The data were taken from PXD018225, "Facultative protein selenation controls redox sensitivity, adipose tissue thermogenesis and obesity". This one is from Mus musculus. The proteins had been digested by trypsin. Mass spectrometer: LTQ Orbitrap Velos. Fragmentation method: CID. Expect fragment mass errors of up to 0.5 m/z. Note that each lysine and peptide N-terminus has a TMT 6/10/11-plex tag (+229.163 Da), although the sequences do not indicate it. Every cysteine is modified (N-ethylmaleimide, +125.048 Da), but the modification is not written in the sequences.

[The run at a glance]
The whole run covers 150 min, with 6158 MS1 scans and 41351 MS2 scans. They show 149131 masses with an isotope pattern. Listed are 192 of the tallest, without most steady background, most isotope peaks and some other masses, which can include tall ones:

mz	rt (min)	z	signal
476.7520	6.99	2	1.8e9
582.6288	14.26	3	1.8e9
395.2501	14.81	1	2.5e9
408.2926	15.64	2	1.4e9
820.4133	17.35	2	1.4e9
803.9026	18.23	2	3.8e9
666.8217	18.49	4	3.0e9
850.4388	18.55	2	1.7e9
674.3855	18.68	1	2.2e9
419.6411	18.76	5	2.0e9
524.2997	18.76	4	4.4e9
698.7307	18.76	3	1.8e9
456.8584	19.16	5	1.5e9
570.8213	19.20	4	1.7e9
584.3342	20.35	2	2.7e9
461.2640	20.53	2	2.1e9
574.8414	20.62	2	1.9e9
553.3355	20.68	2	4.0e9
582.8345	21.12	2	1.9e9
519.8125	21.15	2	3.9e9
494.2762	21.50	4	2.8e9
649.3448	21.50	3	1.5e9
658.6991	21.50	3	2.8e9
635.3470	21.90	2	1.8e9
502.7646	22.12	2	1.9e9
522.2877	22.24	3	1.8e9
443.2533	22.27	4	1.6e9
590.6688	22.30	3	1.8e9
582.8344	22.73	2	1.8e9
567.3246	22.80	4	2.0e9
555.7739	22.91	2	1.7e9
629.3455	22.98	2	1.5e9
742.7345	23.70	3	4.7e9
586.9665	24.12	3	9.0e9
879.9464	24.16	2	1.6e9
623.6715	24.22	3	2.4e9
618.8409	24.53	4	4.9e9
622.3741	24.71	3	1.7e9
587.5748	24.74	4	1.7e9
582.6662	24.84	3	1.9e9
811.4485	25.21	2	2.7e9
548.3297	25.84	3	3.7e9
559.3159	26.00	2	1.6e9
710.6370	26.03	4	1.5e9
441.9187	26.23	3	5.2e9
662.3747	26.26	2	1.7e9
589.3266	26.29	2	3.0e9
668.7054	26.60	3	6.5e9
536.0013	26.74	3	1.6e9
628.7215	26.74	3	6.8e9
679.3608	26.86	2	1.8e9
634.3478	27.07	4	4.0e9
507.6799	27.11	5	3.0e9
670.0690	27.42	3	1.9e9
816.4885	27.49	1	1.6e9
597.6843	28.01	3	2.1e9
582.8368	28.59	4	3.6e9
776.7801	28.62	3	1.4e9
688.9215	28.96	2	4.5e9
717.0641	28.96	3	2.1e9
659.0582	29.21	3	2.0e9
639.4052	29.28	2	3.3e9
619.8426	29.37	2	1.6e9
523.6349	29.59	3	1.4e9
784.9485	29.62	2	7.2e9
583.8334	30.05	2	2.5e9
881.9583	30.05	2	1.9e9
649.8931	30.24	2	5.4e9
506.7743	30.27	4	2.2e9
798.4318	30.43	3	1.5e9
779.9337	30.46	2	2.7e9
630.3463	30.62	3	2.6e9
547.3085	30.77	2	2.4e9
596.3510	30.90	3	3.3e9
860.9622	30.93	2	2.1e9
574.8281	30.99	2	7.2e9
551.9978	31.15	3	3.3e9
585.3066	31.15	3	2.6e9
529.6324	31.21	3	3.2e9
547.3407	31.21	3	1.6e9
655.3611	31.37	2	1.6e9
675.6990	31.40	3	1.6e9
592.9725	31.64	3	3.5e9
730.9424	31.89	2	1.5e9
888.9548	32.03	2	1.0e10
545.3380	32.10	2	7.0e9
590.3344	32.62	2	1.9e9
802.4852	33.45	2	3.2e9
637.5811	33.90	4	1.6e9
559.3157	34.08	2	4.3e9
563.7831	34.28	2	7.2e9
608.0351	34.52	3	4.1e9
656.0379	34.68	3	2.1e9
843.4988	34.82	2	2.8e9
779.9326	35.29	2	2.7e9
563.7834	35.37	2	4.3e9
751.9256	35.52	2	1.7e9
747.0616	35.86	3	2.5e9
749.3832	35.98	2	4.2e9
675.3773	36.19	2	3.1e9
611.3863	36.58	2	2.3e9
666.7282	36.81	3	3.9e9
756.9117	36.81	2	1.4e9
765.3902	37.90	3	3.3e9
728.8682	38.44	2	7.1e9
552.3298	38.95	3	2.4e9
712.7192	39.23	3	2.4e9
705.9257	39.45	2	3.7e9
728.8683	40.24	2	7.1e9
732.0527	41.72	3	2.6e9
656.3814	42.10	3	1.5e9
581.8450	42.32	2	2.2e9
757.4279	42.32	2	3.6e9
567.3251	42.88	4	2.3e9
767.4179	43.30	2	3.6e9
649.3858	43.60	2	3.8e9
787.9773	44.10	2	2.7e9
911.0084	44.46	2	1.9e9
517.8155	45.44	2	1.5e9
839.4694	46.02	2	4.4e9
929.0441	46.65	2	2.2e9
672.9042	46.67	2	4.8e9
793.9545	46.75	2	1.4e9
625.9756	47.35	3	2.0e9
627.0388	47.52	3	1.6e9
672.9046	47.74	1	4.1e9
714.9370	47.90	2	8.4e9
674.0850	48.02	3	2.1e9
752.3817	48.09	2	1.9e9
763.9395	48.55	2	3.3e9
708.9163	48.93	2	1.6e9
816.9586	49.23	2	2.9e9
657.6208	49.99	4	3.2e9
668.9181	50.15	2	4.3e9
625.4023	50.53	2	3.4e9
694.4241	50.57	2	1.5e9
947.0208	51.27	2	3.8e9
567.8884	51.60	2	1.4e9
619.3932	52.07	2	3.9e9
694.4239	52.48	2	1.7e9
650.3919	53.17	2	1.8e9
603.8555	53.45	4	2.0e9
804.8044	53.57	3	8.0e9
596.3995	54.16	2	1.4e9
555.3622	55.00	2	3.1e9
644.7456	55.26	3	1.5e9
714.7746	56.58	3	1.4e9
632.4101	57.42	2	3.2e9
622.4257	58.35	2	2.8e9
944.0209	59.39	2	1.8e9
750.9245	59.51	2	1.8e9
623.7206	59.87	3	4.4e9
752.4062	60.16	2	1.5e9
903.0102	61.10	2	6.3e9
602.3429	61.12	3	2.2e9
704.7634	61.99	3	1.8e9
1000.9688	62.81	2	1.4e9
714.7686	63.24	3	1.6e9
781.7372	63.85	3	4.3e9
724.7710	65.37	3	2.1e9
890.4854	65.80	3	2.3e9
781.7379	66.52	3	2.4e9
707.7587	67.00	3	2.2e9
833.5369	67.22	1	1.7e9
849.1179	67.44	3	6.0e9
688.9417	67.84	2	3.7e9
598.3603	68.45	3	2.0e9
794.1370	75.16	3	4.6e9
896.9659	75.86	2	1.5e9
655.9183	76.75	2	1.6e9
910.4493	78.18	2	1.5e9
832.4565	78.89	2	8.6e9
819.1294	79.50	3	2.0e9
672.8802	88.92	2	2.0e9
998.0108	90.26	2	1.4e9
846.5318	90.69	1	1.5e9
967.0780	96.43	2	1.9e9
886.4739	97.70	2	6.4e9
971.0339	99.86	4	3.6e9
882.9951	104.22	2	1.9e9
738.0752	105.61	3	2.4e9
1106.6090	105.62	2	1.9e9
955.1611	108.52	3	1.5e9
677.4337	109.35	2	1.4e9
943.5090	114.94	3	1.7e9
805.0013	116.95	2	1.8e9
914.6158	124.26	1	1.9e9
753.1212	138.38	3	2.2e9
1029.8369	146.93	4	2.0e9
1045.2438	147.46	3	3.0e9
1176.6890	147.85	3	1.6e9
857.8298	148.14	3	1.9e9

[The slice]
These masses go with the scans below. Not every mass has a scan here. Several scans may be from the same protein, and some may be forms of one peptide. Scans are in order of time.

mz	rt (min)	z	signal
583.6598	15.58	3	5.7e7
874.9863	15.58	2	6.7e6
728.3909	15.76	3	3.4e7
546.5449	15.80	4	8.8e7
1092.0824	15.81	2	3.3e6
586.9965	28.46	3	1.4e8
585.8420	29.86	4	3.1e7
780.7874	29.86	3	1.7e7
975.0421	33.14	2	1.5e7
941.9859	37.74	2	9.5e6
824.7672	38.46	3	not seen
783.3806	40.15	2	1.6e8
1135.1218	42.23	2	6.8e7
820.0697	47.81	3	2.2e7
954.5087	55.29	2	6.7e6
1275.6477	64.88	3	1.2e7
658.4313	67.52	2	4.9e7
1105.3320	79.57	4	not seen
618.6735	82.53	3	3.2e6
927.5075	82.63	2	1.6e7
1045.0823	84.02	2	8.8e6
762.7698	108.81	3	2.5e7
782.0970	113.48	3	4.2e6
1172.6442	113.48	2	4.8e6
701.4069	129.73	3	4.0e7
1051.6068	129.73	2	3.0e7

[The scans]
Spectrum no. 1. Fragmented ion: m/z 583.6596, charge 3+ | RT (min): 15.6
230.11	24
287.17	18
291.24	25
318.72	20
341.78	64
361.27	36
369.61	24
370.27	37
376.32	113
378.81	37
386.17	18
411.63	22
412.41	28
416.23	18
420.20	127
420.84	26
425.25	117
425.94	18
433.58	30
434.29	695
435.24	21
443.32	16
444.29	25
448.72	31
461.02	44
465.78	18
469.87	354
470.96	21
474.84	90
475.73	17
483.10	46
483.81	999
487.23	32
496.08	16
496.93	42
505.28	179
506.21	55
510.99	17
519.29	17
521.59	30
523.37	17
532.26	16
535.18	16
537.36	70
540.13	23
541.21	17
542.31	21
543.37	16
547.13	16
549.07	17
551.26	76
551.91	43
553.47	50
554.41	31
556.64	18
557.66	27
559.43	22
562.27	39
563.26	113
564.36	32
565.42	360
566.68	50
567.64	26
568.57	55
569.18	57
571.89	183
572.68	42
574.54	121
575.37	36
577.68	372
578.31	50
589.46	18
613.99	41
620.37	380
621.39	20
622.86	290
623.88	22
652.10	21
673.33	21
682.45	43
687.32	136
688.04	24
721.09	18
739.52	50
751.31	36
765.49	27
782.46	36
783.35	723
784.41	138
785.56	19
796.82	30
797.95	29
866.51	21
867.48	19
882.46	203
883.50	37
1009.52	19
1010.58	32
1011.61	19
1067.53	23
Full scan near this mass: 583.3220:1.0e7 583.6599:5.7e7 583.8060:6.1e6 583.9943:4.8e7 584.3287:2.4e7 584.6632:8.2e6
Marked peaks: 376.32: y1 +K, 505.28: y2 +E, 620.37: y3 +D, 783.35: y4 +Y, 882.46: y5 +V, 1010.58: y6 +Q, 1067.53: y7 +G, 469.87: y10^3 +THT, 444.29: b2 +IT, 682.45: b4 +HT, 739.52: b5 +G, 370.27: b5^2, 434.29: b6^2 +Q, 483.81: b7^2 +V, 565.42: b8^2 +Y, 622.86: b9^2 +D, 687.32: b10^2 +E, 563.26: b3-H2O, 425.25: b6-H2O^2, 474.84: b7-H2O^2, 577.68: precursor-H2O^3, 506.21: y2 M+1, 564.36: b3-H2O M+1, 621.39: y3 M+1, 784.41: y4 M+1, 883.50: y5 M+1, 1011.61: y6 M+1
Match: ITHTGQVYDEK
Estimated confidence: very strong
Other candidates: -
Source protein: NADH dehydrogenase [ubiquinone] iron-sulfur protein 6, mitochondrial (Ndufs6, P52503)

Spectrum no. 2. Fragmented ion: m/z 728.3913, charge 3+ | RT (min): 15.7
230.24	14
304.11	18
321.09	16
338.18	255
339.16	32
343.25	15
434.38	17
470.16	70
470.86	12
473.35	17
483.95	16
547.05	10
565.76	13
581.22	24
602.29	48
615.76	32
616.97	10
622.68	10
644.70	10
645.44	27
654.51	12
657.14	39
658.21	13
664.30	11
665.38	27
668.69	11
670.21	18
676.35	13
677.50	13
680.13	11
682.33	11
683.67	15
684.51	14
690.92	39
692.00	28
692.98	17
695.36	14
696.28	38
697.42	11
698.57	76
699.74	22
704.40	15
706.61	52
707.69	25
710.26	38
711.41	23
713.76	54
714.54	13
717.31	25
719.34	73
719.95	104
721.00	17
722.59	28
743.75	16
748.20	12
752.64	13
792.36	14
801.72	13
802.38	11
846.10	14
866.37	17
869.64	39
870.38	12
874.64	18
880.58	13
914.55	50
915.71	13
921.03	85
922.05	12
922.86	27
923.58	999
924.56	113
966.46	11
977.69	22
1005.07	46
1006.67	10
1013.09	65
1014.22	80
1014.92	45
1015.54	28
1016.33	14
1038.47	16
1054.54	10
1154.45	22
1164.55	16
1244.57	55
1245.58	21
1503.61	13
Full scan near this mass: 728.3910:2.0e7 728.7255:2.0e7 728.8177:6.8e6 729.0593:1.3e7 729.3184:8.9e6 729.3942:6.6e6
Marked peaks: 338.18: y2 +YR, 921.03: y13^2, 581.22: b3 +ITH, 1244.57: b9, 923.58: b12^2 +EKD, 1005.07: b13^2 +Y, 914.55: b12-H2O^2, 1245.58: b9 M+1
Match: ITHTGQVYDEKDYR
Estimated confidence: very strong
Other candidates: -
Source protein: NADH dehydrogenase [ubiquinone] iron-sulfur protein 6, mitochondrial (Ndufs6, P52503)

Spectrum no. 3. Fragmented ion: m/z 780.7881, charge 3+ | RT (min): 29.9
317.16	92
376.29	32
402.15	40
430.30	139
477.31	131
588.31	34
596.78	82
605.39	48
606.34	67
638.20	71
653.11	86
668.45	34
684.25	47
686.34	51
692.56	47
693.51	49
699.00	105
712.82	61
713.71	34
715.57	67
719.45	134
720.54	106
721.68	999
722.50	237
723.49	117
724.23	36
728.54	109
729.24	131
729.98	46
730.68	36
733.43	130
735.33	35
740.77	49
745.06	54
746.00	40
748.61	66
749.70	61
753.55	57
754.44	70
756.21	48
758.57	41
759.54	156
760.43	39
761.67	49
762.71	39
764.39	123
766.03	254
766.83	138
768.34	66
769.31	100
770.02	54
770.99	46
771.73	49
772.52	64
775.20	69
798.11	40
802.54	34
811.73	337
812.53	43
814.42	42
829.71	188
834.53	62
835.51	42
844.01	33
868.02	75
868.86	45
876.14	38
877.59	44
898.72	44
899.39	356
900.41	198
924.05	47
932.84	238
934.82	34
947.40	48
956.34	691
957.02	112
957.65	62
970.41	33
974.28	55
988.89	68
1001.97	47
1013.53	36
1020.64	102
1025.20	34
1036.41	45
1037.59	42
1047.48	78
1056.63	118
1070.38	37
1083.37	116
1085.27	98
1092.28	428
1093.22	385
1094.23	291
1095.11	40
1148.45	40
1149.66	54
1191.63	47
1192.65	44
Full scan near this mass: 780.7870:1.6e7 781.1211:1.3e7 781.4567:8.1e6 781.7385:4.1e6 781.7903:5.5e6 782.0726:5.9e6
Marked peaks: 376.29: y1 +K, 477.31: y2 +T, 606.34: y3 +E, 719.45: y4 +L, 1191.63: y6 +KD, 653.11: y7^2 +I, 721.68: y8^2 +H, 956.34: y13^2, 317.16: b1 +S, 430.30: b2 +L, 899.39: b7, 1036.41: b8 +H, 1149.66: b9 +I, 811.73: b11^2 +KD, 932.84: b13^2 +LE, 900.41: b7 M+1
Match: SLPGAEDHIKDLETK
Estimated confidence: very strong
Other candidates: -
Source protein: Cartilage-associated protein (Crtap, Q9CYD3)

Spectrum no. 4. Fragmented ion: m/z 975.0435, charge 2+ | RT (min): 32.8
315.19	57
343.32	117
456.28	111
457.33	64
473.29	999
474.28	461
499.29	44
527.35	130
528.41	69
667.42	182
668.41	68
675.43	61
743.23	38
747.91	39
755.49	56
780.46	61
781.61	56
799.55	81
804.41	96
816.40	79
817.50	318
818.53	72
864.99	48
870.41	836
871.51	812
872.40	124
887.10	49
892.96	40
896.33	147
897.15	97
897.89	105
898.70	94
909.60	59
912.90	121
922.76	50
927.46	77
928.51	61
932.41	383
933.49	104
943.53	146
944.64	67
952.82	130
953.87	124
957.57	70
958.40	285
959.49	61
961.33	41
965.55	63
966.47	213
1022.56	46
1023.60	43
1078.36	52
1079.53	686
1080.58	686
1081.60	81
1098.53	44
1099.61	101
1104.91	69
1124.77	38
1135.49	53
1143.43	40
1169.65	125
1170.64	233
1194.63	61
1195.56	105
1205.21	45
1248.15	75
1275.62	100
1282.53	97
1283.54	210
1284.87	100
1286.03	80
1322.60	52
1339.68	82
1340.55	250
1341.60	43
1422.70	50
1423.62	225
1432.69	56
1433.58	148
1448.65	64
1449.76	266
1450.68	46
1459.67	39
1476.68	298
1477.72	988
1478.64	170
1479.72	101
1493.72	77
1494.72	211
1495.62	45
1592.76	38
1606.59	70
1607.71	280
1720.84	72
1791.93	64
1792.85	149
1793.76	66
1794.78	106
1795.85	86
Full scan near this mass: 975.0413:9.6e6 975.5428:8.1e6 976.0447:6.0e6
Marked peaks: 473.29: y2 +PK, 667.42: y4 +GH, 780.46: y5 +L, 965.55: y8 +GGA, 1022.56: y9 +G, 1079.53: y10 +G, 1194.63: y11 +D, 1422.70: y12 +C, 1493.72: y13 +A, 804.41: y14^2 +I, 343.32: b1 +I, 456.28: b2 +I, 527.35: b3 +A, 755.49: b4 +C, 870.41: b5 +D, 927.46: b6 +G, 1098.53: b9 +GGG, 1169.65: b10 +A, 1282.53: b11 +L, 1339.68: b12 +G, 1476.68: b13 +H, 1080.58: b9-H2O, 315.19: a1, 499.29: a3, 668.41: y4 M+1, 1081.60: b9-H2O M+1
Match: IIACDGGGGALGHPK
Estimated confidence: very strong
Other candidates: -
Source protein: NADH dehydrogenase [ubiquinone] iron-sulfur protein 6, mitochondrial (Ndufs6, P52503)

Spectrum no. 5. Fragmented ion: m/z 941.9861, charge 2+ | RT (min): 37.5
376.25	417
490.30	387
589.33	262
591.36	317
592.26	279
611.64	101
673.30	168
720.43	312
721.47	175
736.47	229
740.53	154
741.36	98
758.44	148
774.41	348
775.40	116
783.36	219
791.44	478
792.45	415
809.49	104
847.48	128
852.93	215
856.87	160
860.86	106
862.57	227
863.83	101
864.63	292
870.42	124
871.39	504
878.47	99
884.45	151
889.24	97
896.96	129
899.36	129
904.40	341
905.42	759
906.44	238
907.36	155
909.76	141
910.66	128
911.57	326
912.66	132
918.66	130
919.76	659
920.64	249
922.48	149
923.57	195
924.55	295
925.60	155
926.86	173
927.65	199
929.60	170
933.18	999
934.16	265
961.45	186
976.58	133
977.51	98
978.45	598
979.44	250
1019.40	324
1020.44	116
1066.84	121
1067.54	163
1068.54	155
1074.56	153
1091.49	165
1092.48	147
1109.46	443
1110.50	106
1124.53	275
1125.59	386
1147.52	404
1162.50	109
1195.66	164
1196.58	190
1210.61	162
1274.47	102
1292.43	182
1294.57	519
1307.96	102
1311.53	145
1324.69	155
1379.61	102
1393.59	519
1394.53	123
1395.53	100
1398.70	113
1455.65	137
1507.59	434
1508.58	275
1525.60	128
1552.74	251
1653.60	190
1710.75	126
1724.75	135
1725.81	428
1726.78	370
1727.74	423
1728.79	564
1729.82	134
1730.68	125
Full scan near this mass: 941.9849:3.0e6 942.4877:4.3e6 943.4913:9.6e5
Marked peaks: 376.25: y1 +K, 490.30: y2 +N, 589.33: y3 +V, 736.47: y4 +F, 864.63: y5 +Q, 978.45: y6 +N, 1109.46: y7 +M, 1210.61: y8 +T, 1324.69: y9 +N, 1552.74: y10 +C, 673.30: b3 +TCN, 774.41: b4 +T, 905.42: b5 +M, 1019.40: b6 +N, 1147.52: b7 +Q, 1294.57: b8 +F, 1393.59: b9 +V, 1507.59: b10 +N, 847.48: y5-NH3, 933.18: precursor-H2O^2, 775.40: b4 M+1, 906.44: b5 M+1, 979.44: y6 M+1, 1020.44: b6 M+1, 1110.50: y7 M+1, 1394.53: b9 M+1, 1508.58: b10 M+1
Match: TCNTMNQFVNK
Estimated confidence: very strong
Other candidates: -
Source protein: COP9 signalosome complex subunit 6 (Cops6, O88545)

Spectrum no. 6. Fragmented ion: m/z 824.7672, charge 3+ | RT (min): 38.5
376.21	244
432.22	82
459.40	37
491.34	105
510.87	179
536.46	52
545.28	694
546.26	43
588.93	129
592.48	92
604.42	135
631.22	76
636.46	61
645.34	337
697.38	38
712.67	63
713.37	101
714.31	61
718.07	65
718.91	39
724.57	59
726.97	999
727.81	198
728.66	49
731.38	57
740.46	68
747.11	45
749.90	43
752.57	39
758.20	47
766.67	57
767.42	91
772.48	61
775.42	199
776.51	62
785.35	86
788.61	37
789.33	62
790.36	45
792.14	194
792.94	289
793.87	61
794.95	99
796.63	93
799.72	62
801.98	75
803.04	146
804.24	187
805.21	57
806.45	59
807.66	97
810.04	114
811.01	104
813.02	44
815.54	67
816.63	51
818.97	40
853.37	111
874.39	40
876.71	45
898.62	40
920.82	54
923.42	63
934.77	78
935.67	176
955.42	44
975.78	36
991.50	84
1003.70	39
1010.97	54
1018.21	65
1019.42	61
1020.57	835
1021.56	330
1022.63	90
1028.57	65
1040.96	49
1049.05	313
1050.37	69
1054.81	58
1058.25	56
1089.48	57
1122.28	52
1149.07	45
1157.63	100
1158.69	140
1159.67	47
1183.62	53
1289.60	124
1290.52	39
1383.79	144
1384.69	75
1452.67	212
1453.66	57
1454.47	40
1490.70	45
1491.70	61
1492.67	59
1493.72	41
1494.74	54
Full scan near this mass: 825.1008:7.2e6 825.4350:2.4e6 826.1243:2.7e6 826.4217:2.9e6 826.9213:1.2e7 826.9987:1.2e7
Marked peaks: 376.21: y1 +K, 491.34: y2 +D, 604.42: y3 +L, 767.42: y4 +Y, 1020.57: y7 +PVG, 510.87: y7^2, 1183.62: y8 +Y, 592.48: y8^2, 1383.79: y10 +SL, 749.90: y11^2 +D, 432.22: b2 +SD, 789.33: b6, 1089.48: b9 +QGD, 545.28: b9^2, 588.93: b10^2 +S, 1289.60: b11 +L, 1452.67: b12 +Y, 726.97: b12^2, 775.42: b13^2 +P, 853.37: b15^2 +VG, 991.50: b17^2 +YL, 1049.05: b18^2 +D, 806.45: y5-H2O, 645.34: b4 or b11^2, 1021.56: y7 M+1, 1290.52: b11 M+1, 1384.69: y10 M+1, 1453.66: b12 M+1
Match: SDRGSGQGDSLYPVGYLDK
Estimated confidence: very strong
Other candidates: -
Source protein: ER membrane protein complex subunit 4 (Emc4, Q9CZX9)

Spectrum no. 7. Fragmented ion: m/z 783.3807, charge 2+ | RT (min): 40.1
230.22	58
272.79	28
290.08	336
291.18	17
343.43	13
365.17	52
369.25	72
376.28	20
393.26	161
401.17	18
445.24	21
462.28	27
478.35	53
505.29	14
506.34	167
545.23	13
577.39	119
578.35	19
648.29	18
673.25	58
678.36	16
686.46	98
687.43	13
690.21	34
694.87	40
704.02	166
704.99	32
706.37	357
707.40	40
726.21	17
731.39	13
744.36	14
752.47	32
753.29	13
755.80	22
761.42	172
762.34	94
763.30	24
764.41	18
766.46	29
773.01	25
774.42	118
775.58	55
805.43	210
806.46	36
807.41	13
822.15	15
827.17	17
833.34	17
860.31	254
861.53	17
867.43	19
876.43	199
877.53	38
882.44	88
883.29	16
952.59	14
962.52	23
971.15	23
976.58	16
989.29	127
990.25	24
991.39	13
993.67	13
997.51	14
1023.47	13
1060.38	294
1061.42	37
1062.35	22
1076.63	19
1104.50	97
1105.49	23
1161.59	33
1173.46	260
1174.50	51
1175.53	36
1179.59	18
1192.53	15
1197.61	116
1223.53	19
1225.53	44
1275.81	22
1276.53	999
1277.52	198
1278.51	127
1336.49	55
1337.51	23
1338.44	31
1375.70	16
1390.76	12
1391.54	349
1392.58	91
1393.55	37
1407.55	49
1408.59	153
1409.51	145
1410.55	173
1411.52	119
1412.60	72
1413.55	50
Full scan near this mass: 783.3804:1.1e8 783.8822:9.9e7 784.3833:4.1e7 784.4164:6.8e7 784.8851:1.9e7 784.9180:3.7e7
Marked peaks: 290.08: y2 +DR, 462.28: y4 +GD, 690.21: y5 +C, 761.42: y6 +A, 860.31: y7 +V, 989.29: y8 +E, 1060.38: y9 +A, 1173.46: y10 +L, 393.26: b1 +Y, 506.34: b2 +L, 577.39: b3 +A, 706.37: b4 +E, 805.43: b5 +V, 876.43: b6 +A, 1104.50: b7 +C, 1161.59: b8 +G, 1276.53: b9 +D, 1391.54: b10 +D, 673.25: y5-NH3, 365.17: a1, 478.35: a2, 774.42: precursor-H2O^2, 578.35: b3 M+1, 707.40: b4 M+1, 762.34: y6 M+1, 806.46: b5 M+1, 877.53: b6 M+1, 990.25: y8 M+1, 1061.42: y9 M+1, 1105.49: b7 M+1, 1174.50: y10 M+1, 1277.52: b9 M+1, 1392.58: b10 M+1
Match: YLAEVACGDDR
Estimated confidence: very strong
Other candidates: -
Source protein: 14-3-3 protein theta (Ywhaq, P68254)

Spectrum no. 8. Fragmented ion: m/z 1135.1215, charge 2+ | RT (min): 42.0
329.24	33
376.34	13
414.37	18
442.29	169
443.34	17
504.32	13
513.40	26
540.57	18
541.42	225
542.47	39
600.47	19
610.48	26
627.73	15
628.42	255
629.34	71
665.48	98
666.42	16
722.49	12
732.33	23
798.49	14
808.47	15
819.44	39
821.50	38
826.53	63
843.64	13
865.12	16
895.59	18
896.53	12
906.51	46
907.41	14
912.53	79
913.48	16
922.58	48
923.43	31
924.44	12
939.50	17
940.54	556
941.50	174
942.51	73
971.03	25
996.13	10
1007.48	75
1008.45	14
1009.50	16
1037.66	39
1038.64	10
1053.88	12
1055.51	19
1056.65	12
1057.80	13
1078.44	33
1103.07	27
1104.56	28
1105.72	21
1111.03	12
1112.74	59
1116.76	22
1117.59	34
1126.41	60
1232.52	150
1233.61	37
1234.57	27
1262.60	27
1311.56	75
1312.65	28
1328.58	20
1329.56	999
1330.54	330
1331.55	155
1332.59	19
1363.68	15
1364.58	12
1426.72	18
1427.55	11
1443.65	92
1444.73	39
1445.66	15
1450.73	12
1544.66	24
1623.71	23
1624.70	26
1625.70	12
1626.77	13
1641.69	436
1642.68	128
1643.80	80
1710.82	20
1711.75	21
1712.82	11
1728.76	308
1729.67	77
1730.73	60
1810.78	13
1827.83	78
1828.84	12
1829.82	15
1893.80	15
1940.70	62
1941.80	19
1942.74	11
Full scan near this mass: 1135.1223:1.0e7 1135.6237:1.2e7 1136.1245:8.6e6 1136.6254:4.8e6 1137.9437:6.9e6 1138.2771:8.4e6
Marked peaks: 504.32: y2 +QK, 732.33: y3 +C, 819.44: y4 +S, 906.51: y5 +S, 1007.48: y6 +T, 1078.44: y7 +A, 1232.52: y9 +PG, 1329.56: y10 +P, 665.48: y10^2, 1443.65: y11 +N, 1544.66: y12 +T, 1641.69: y13 +P, 821.50: y13^2, 1728.76: y14 +S, 1827.83: y15 +V, 971.03: y16^2 +L, 329.24: b1 +V, 442.29: b2 +L, 541.42: b3 +V, 628.42: b4 +S, 826.53: b6 +PT, 940.54: b7 +N, 1037.66: b8 +P, 1262.60: b11 +PGA, 1363.68: b12 +T, 1450.73: b13 +S, 1311.56: y10-H2O, 1623.71: y13-H2O, 1624.70: y13-NH3, 610.48: b4-H2O, 922.58: b7-H2O, 513.40: a3, 912.53: a7, 443.34: b2 M+1, 542.47: b3 M+1, 629.34: b4 M+1, 907.41: y5 M+1, 941.50: b7 M+1, 1008.45: y6 M+1, 1038.64: b8 M+1, 1233.61: y9 M+1, 1330.54: y10 M+1, 1364.58: b12 M+1, 1444.73: y11 M+1, 1625.70: y13-NH3 M+1, 1642.68: y13 M+1, 1729.67: y14 M+1, 1828.84: y15 M+1
Match: VLVSPTNPPGATSSCQK
Estimated confidence: very strong
Other candidates: -
Source protein: General vesicular transport factor p115 (Uso1, Q9Z1Z0)

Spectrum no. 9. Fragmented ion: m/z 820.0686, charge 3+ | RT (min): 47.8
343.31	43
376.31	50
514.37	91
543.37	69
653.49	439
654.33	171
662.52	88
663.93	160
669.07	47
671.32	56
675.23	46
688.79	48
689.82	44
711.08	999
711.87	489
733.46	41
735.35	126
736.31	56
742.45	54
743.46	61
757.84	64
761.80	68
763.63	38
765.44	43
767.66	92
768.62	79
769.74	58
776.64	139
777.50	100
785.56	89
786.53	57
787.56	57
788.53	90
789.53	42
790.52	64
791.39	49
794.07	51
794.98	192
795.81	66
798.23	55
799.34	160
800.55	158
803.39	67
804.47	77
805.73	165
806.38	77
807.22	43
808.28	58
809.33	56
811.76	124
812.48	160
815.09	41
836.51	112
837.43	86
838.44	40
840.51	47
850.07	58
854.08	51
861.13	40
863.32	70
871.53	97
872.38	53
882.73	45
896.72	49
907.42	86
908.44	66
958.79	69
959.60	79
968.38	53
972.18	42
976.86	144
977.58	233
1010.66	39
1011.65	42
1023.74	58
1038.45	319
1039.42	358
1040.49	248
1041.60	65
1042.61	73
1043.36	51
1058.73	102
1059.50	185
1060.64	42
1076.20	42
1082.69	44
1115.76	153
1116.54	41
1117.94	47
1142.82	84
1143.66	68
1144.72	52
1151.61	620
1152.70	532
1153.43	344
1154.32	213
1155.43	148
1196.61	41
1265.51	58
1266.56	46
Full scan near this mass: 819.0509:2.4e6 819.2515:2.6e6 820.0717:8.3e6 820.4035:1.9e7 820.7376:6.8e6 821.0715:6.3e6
Marked peaks: 376.31: y1 +K, 735.35: y3 +CM, 836.51: y4 +T, 907.42: y5 +A, 1038.45: y6 +M, 1153.43: y7 +D, 1058.73: y15^2, 343.31: b1 +L, 543.37: b3 +AE, 671.32: b4 +Q, 742.45: b5 +A, 871.53: b6 +E, 514.37: b7^2 +R, 653.49: b9^2 +YD, 711.08: b10^2 +D, 776.64: b11^2 +M, 811.76: b12^2 +A, 976.86: b14^2 +TC, 785.56: y10-H2O^2, 736.31: y3 M+1, 872.38: b6 M+1, 1154.32: y7 M+1
Match: LAEQAERYDDMATCMK
Estimated confidence: very strong
Other candidates: -
Source protein: 14-3-3 protein theta (Ywhaq, P68254)

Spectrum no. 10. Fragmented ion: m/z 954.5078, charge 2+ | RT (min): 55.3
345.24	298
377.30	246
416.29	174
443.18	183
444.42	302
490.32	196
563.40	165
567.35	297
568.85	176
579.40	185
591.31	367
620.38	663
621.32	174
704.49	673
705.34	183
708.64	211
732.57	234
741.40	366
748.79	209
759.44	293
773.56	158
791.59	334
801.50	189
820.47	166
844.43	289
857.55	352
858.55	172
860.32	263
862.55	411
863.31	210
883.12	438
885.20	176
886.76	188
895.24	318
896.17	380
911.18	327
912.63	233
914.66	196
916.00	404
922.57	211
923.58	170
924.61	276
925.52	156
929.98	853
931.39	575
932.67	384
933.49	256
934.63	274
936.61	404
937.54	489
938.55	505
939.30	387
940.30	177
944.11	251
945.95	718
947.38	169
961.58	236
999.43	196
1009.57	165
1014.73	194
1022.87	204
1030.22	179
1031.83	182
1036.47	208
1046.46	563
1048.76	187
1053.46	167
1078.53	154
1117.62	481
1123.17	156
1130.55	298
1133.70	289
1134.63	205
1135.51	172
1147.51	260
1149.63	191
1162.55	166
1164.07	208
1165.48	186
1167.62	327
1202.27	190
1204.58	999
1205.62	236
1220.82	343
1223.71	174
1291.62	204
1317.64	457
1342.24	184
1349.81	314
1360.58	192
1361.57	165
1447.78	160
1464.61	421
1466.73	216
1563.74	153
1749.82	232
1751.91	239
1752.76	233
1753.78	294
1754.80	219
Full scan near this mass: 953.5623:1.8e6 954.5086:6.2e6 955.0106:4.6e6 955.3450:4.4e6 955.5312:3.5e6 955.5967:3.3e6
Marked peaks: 443.18: y4, 759.44: y8, 860.32: y9 +T, 947.38: y10 +S, 1046.46: y11 +V, 1117.62: y12 +A, 1204.58: y13 +S, 1317.64: y14 +L, 1464.61: y15 +F, 1563.74: y16 +V, 345.24: b1 +D, 444.42: b2 +V, 591.31: b3 +F, 704.49: b4 +L, 791.59: b5 +S, 862.55: b6 +A, 961.58: b7 +V, 1048.76: b8 +S, 1149.63: b9 +T, 1220.82: b10 +A, 1291.62: b11 +A, 844.43: b6-H2O, 416.29: a2, 563.40: a3, 773.56: b5-H2O or y16-H2O^2, 1447.78: b13-H2O or y15-NH3, 945.95: precursor-H2O^2, 705.34: b4 M+1, 1205.62: y13 M+1
Match: DVFLSAVSTAASSPGNR
Estimated confidence: very strong
Other candidates: -
Source protein: Tudor domain-containing protein 7 (Tdrd7, Q8K1H1)

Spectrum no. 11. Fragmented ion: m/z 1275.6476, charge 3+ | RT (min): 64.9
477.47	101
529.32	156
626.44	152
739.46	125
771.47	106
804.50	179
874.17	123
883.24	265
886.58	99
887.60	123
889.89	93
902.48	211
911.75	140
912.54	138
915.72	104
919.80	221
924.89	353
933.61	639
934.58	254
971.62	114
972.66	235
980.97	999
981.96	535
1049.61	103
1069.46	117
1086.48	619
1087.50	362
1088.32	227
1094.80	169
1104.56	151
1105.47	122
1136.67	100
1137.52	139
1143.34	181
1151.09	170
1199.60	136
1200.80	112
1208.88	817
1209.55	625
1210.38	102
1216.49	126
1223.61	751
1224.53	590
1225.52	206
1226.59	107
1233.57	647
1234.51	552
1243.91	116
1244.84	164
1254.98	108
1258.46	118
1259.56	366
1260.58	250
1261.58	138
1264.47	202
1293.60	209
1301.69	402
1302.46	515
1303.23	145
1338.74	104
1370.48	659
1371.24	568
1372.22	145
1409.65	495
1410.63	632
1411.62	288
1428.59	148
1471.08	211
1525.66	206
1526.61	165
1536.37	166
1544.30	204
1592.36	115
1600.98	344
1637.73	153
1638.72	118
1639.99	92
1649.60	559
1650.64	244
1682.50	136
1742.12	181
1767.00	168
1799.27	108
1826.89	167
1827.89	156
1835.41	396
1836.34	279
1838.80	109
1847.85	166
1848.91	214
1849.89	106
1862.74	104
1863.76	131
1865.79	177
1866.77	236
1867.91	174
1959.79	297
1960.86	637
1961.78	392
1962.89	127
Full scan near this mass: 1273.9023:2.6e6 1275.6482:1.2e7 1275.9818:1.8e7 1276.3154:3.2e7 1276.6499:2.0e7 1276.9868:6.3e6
Marked peaks: none
Match: unknown

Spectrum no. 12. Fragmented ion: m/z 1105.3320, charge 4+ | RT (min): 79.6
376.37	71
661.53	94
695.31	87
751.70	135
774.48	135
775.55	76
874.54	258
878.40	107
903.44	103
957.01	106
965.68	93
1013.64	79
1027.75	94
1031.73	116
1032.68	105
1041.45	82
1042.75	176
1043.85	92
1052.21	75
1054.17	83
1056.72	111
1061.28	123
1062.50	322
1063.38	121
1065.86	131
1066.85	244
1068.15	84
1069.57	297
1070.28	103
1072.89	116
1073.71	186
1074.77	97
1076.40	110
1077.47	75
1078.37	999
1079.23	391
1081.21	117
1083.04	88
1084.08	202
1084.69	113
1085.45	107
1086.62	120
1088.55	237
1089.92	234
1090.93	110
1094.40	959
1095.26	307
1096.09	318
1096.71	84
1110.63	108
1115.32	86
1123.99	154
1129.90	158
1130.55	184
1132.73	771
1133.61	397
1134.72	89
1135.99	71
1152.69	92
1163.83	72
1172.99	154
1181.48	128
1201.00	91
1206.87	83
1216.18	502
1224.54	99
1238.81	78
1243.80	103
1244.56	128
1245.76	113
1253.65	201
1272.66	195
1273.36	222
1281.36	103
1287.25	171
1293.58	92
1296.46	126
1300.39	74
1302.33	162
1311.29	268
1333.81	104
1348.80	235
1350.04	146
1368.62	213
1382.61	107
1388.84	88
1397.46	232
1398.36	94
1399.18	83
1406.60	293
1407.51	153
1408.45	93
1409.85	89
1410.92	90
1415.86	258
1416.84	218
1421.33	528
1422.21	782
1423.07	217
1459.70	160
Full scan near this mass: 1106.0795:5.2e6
Marked peaks: 661.53: y4, 774.48: y5 +L, 903.44: y6 +E, 1031.73: y7 +Q, 1388.84: y8 +K, 1078.37: y15^2, 1135.99: y16^2 +D, 878.40: b7, 1094.40: b9 +SE, 1293.58: b11 +QA, 1244.56: b21^2, 1013.64: y7-H2O, 1076.40: b9-H2O, 775.55: y5 M+1, 1095.26: b9 M+1
Match: SSQASGMSEQASATCP[+15.9949]PRDPEQVAELKQELTALK via the M+2 peak
Estimated confidence: very weak
Other candidates: SSQASGMSEQASATCPP[+15.9949]RDPEQVAELKQELTALK via the M+2 peak [very weak]; SSQASGMSEQASATCPPRDP[+15.9949]EQVAELKQELTALK via the M+2 peak [very weak]
The doubt is over which residue is modified.
Source protein: General vesicular transport factor p115 (Uso1, Q9Z1Z0), if the peptide is right

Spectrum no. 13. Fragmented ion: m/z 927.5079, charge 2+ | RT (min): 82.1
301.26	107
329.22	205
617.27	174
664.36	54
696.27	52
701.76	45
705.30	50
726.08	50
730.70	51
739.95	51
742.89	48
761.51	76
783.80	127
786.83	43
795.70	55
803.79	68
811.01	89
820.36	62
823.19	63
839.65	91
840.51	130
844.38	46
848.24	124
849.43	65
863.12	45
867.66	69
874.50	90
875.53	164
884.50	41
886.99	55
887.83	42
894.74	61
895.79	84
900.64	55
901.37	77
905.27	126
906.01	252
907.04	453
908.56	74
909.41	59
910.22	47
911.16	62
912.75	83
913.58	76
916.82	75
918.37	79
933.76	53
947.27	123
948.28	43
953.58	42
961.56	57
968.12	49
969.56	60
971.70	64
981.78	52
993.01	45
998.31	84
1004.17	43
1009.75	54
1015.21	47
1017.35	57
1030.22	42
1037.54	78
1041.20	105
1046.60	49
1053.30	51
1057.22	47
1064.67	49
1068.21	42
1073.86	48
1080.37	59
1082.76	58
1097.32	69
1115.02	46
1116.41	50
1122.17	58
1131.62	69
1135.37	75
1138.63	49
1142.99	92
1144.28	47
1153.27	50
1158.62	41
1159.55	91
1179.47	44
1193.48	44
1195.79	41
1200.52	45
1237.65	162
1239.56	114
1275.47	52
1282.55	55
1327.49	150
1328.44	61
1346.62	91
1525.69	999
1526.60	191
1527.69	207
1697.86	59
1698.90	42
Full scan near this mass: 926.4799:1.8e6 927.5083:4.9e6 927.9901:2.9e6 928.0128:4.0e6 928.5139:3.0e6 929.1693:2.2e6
Marked peaks: 617.27: y4, 1327.49: y11, 664.36: y11^2, 1525.69: y13 +PT, 329.22: b1 +V, 1237.65: b10, 820.36: b6-NH3, 301.26: a1, 1328.44: y11 M+1, 1526.60: y13 M+1
Match: VPTPNVSVVDLTCR
Estimated confidence: strong
Other candidates: -
Source protein: Glyceraldehyde-3-phosphate dehydrogenase (Gapdh, P16858) (or a close relative)

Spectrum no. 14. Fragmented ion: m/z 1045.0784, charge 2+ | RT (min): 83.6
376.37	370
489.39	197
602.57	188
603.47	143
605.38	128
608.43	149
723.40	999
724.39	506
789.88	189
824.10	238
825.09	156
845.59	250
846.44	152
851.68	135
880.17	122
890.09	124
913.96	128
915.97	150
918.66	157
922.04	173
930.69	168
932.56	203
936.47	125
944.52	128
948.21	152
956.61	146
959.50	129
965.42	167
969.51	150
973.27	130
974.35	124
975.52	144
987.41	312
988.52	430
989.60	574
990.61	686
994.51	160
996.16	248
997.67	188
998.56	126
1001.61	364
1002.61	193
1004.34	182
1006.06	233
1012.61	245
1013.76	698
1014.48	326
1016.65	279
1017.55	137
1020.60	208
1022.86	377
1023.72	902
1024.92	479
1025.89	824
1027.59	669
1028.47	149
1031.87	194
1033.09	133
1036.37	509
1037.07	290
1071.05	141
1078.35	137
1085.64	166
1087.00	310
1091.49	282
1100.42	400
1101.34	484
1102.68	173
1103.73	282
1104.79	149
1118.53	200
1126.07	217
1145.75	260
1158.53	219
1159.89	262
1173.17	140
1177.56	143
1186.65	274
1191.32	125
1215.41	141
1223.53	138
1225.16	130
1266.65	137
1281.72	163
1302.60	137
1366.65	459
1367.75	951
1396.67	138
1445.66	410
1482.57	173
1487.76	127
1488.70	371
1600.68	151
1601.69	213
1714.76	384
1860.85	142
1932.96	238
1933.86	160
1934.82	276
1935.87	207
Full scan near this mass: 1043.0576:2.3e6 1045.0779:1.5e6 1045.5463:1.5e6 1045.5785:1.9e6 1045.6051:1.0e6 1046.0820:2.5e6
Marked peaks: 376.37: y1 +K, 489.39: y2 +I, 602.57: y3 +L, 845.59: y5 +GW, 932.56: y6 +S, 989.60: y7 +G, 1102.68: y8 +I, 1366.65: y10 +TY, 608.43: b4, 723.40: b5 +D, 987.41: b7 +TY, 1100.42: b8 +I, 1487.76: b12, 1600.68: b13 +L, 1085.64: y8-NH3, 969.51: b7-H2O, 1036.37: precursor-H2O^2, 724.39: b5 M+1, 846.44: y5 M+1
Match: GGTYDTYIGSGWLIK
Estimated confidence: very strong
Other candidates: -
Source protein: Peptidyl-prolyl cis-trans isomerase FKBP10 (Fkbp10, Q61576)

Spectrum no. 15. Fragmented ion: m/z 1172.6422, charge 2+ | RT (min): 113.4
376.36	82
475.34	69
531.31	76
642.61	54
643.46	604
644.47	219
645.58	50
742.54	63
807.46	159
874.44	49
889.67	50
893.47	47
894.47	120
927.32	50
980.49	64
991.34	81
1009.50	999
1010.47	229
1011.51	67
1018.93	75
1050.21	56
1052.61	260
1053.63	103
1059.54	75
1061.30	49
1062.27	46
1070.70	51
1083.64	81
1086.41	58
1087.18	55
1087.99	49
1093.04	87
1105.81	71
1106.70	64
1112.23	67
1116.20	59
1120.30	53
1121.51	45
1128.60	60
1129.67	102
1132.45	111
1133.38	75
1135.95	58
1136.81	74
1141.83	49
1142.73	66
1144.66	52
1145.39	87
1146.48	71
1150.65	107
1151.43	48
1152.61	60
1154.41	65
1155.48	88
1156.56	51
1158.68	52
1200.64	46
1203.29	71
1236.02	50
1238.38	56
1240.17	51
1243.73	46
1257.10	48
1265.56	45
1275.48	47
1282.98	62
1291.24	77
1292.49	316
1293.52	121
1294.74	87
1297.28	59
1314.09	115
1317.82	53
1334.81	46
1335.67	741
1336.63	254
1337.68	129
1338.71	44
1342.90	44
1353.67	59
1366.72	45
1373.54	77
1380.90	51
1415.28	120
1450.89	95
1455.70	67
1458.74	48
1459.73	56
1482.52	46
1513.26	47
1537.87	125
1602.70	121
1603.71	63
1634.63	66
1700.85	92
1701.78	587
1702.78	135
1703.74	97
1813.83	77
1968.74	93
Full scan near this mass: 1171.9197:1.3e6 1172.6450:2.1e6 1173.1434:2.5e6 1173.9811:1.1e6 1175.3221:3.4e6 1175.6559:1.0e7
Marked peaks: 376.36: y1 +K, 475.34: y2 +V, 643.46: y4 +PA, 742.54: y5 +V, 889.67: y6 +F, 1052.61: y7 +Y, 1335.67: y10 +PAD, 1450.89: y11 +D, 1537.87: y12 +S, 1700.85: y13 +Y, 531.31: b3 +GMI, 807.46: b5 +LY, 894.47: b6 +S, 1009.50: b7 +D, 1292.49: b10 +PAD, 1455.70: b11 +Y, 1602.70: b12 +F, 1701.78: b13 +V, 1150.65: y8-NH3, 1317.82: y10-H2O, 1010.47: b7 M+1, 1053.63: y7 M+1, 1293.52: b10 M+1, 1336.63: y10 M+1, 1603.71: b12 M+1, 1702.78: b13 M+1
Match: GMILYSDPADYFVPAVK
Estimated confidence: very strong
Other candidates: -
Source protein: Glutamate carboxypeptidase 2 (Folh1, O35409)

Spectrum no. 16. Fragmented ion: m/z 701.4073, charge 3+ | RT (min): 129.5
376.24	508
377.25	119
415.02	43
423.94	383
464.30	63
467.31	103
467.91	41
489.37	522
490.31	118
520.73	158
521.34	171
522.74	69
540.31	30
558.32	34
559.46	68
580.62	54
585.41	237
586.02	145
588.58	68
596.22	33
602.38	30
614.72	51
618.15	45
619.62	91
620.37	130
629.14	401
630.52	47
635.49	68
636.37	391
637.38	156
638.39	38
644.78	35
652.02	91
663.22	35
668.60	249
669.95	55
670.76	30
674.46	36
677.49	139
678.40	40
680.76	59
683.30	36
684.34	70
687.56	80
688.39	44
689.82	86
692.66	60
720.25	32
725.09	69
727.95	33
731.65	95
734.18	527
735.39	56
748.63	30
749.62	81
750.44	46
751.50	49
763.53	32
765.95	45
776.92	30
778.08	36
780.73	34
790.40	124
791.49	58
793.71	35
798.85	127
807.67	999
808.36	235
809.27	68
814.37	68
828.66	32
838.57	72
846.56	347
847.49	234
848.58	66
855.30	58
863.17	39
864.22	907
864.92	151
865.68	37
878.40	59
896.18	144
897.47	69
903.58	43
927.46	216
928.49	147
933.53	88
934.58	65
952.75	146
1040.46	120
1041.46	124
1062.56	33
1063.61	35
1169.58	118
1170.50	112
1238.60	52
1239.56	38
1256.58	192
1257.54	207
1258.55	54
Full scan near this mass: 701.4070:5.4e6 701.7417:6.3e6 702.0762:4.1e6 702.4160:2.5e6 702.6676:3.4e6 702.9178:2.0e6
Marked peaks: 376.24: y1 +K, 489.37: y2 +L, 636.37: y3 +F, 749.62: y4 +L, 846.56: y5 +P, 423.94: y5^2, 933.53: y6 +S, 467.31: y6^2, 1062.56: y7 +E, 814.37: b4, 927.46: b5 +I, 1040.46: b6 +I, 520.73: b6^2, 1169.58: b7 +E, 585.41: b7^2, 1256.58: b8 +S, 629.14: b8^2, 677.49: b9^2 +P, 734.18: b10^2 +L, 807.67: b11^2 +F, 864.22: b12^2 +L, 1238.60: b8-H2O, 377.25: y1 M+1, 490.31: y2 M+1, 637.38: y3 M+1, 750.44: y4 M+1, 847.49: y5 M+1, 928.49: b5 M+1, 934.58: y6 M+1
Match: QVCEIIESPLFLK
Estimated confidence: very strong
Other candidates: -
Source protein: COP9 signalosome complex subunit 6 (Cops6, O88545)

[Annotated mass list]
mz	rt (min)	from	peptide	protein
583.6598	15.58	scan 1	ITHTGQVYDEK	Ndufs6
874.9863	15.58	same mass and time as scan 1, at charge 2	ITHTGQVYDEK	Ndufs6
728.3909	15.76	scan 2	ITHTGQVYDEKDYR	Ndufs6
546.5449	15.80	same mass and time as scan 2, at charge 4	ITHTGQVYDEKDYR	Ndufs6
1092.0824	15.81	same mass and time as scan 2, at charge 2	ITHTGQVYDEKDYR	Ndufs6
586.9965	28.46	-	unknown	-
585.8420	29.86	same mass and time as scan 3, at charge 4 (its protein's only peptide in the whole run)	SLPGAEDHIKDLETK	Crtap (rests on one peptide)
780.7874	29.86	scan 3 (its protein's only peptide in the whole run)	SLPGAEDHIKDLETK	Crtap (rests on one peptide)
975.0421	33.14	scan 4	IIACDGGGGALGHPK	Ndufs6
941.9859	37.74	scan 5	TCNTMNQFVNK	Cops6
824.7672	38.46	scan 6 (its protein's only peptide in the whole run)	SDRGSGQGDSLYPVGYLDK	Emc4 (rests on one peptide)
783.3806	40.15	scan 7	YLAEVACGDDR	Ywhaq
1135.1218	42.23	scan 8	VLVSPTNPPGATSSCQK	Uso1
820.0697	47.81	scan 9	LAEQAERYDDMATCMK	Ywhaq
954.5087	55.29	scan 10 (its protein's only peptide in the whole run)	DVFLSAVSTAASSPGNR	Tdrd7 (rests on one peptide)
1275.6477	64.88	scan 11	unknown	-
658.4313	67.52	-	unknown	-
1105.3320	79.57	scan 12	SSQASGMSEQASATCP[+15.9949]PRDPEQVAELKQELTALK via the M+2 peak (only a guess)	Uso1, if the peptide is right
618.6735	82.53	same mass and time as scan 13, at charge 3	VPTPNVSVVDLTCR	Gapdh (or a close relative)
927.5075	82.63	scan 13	VPTPNVSVVDLTCR	Gapdh (or a close relative)
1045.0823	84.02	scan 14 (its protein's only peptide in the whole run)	GGTYDTYIGSGWLIK	Fkbp10 (rests on one peptide)
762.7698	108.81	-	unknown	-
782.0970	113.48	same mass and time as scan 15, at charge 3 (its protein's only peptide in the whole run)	GMILYSDPADYFVPAVK	Folh1 (rests on one peptide)
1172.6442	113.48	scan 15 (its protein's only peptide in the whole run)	GMILYSDPADYFVPAVK	Folh1 (rests on one peptide)
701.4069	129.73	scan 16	QVCEIIESPLFLK	Cops6
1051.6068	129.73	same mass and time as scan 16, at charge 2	QVCEIIESPLFLK	Cops6

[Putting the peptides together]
- Scans 1, 2 and 4: 3 peptides of NADH dehydrogenase [ubiquinone] iron-sulfur protein 6, mitochondrial (Ndufs6, P52503). These scans cover residues 31-44 and 76-90 of its 116 residues.
- Scans 5 and 16: 2 peptides of COP9 signalosome complex subunit 6 (Cops6, O88545). These scans cover residues 138-150 and 295-305 of its 324 residues.
- Scans 7 and 9: 2 peptides of 14-3-3 protein theta (Ywhaq, P68254). These scans cover residues 12-27 and 128-138 of its 245 residues.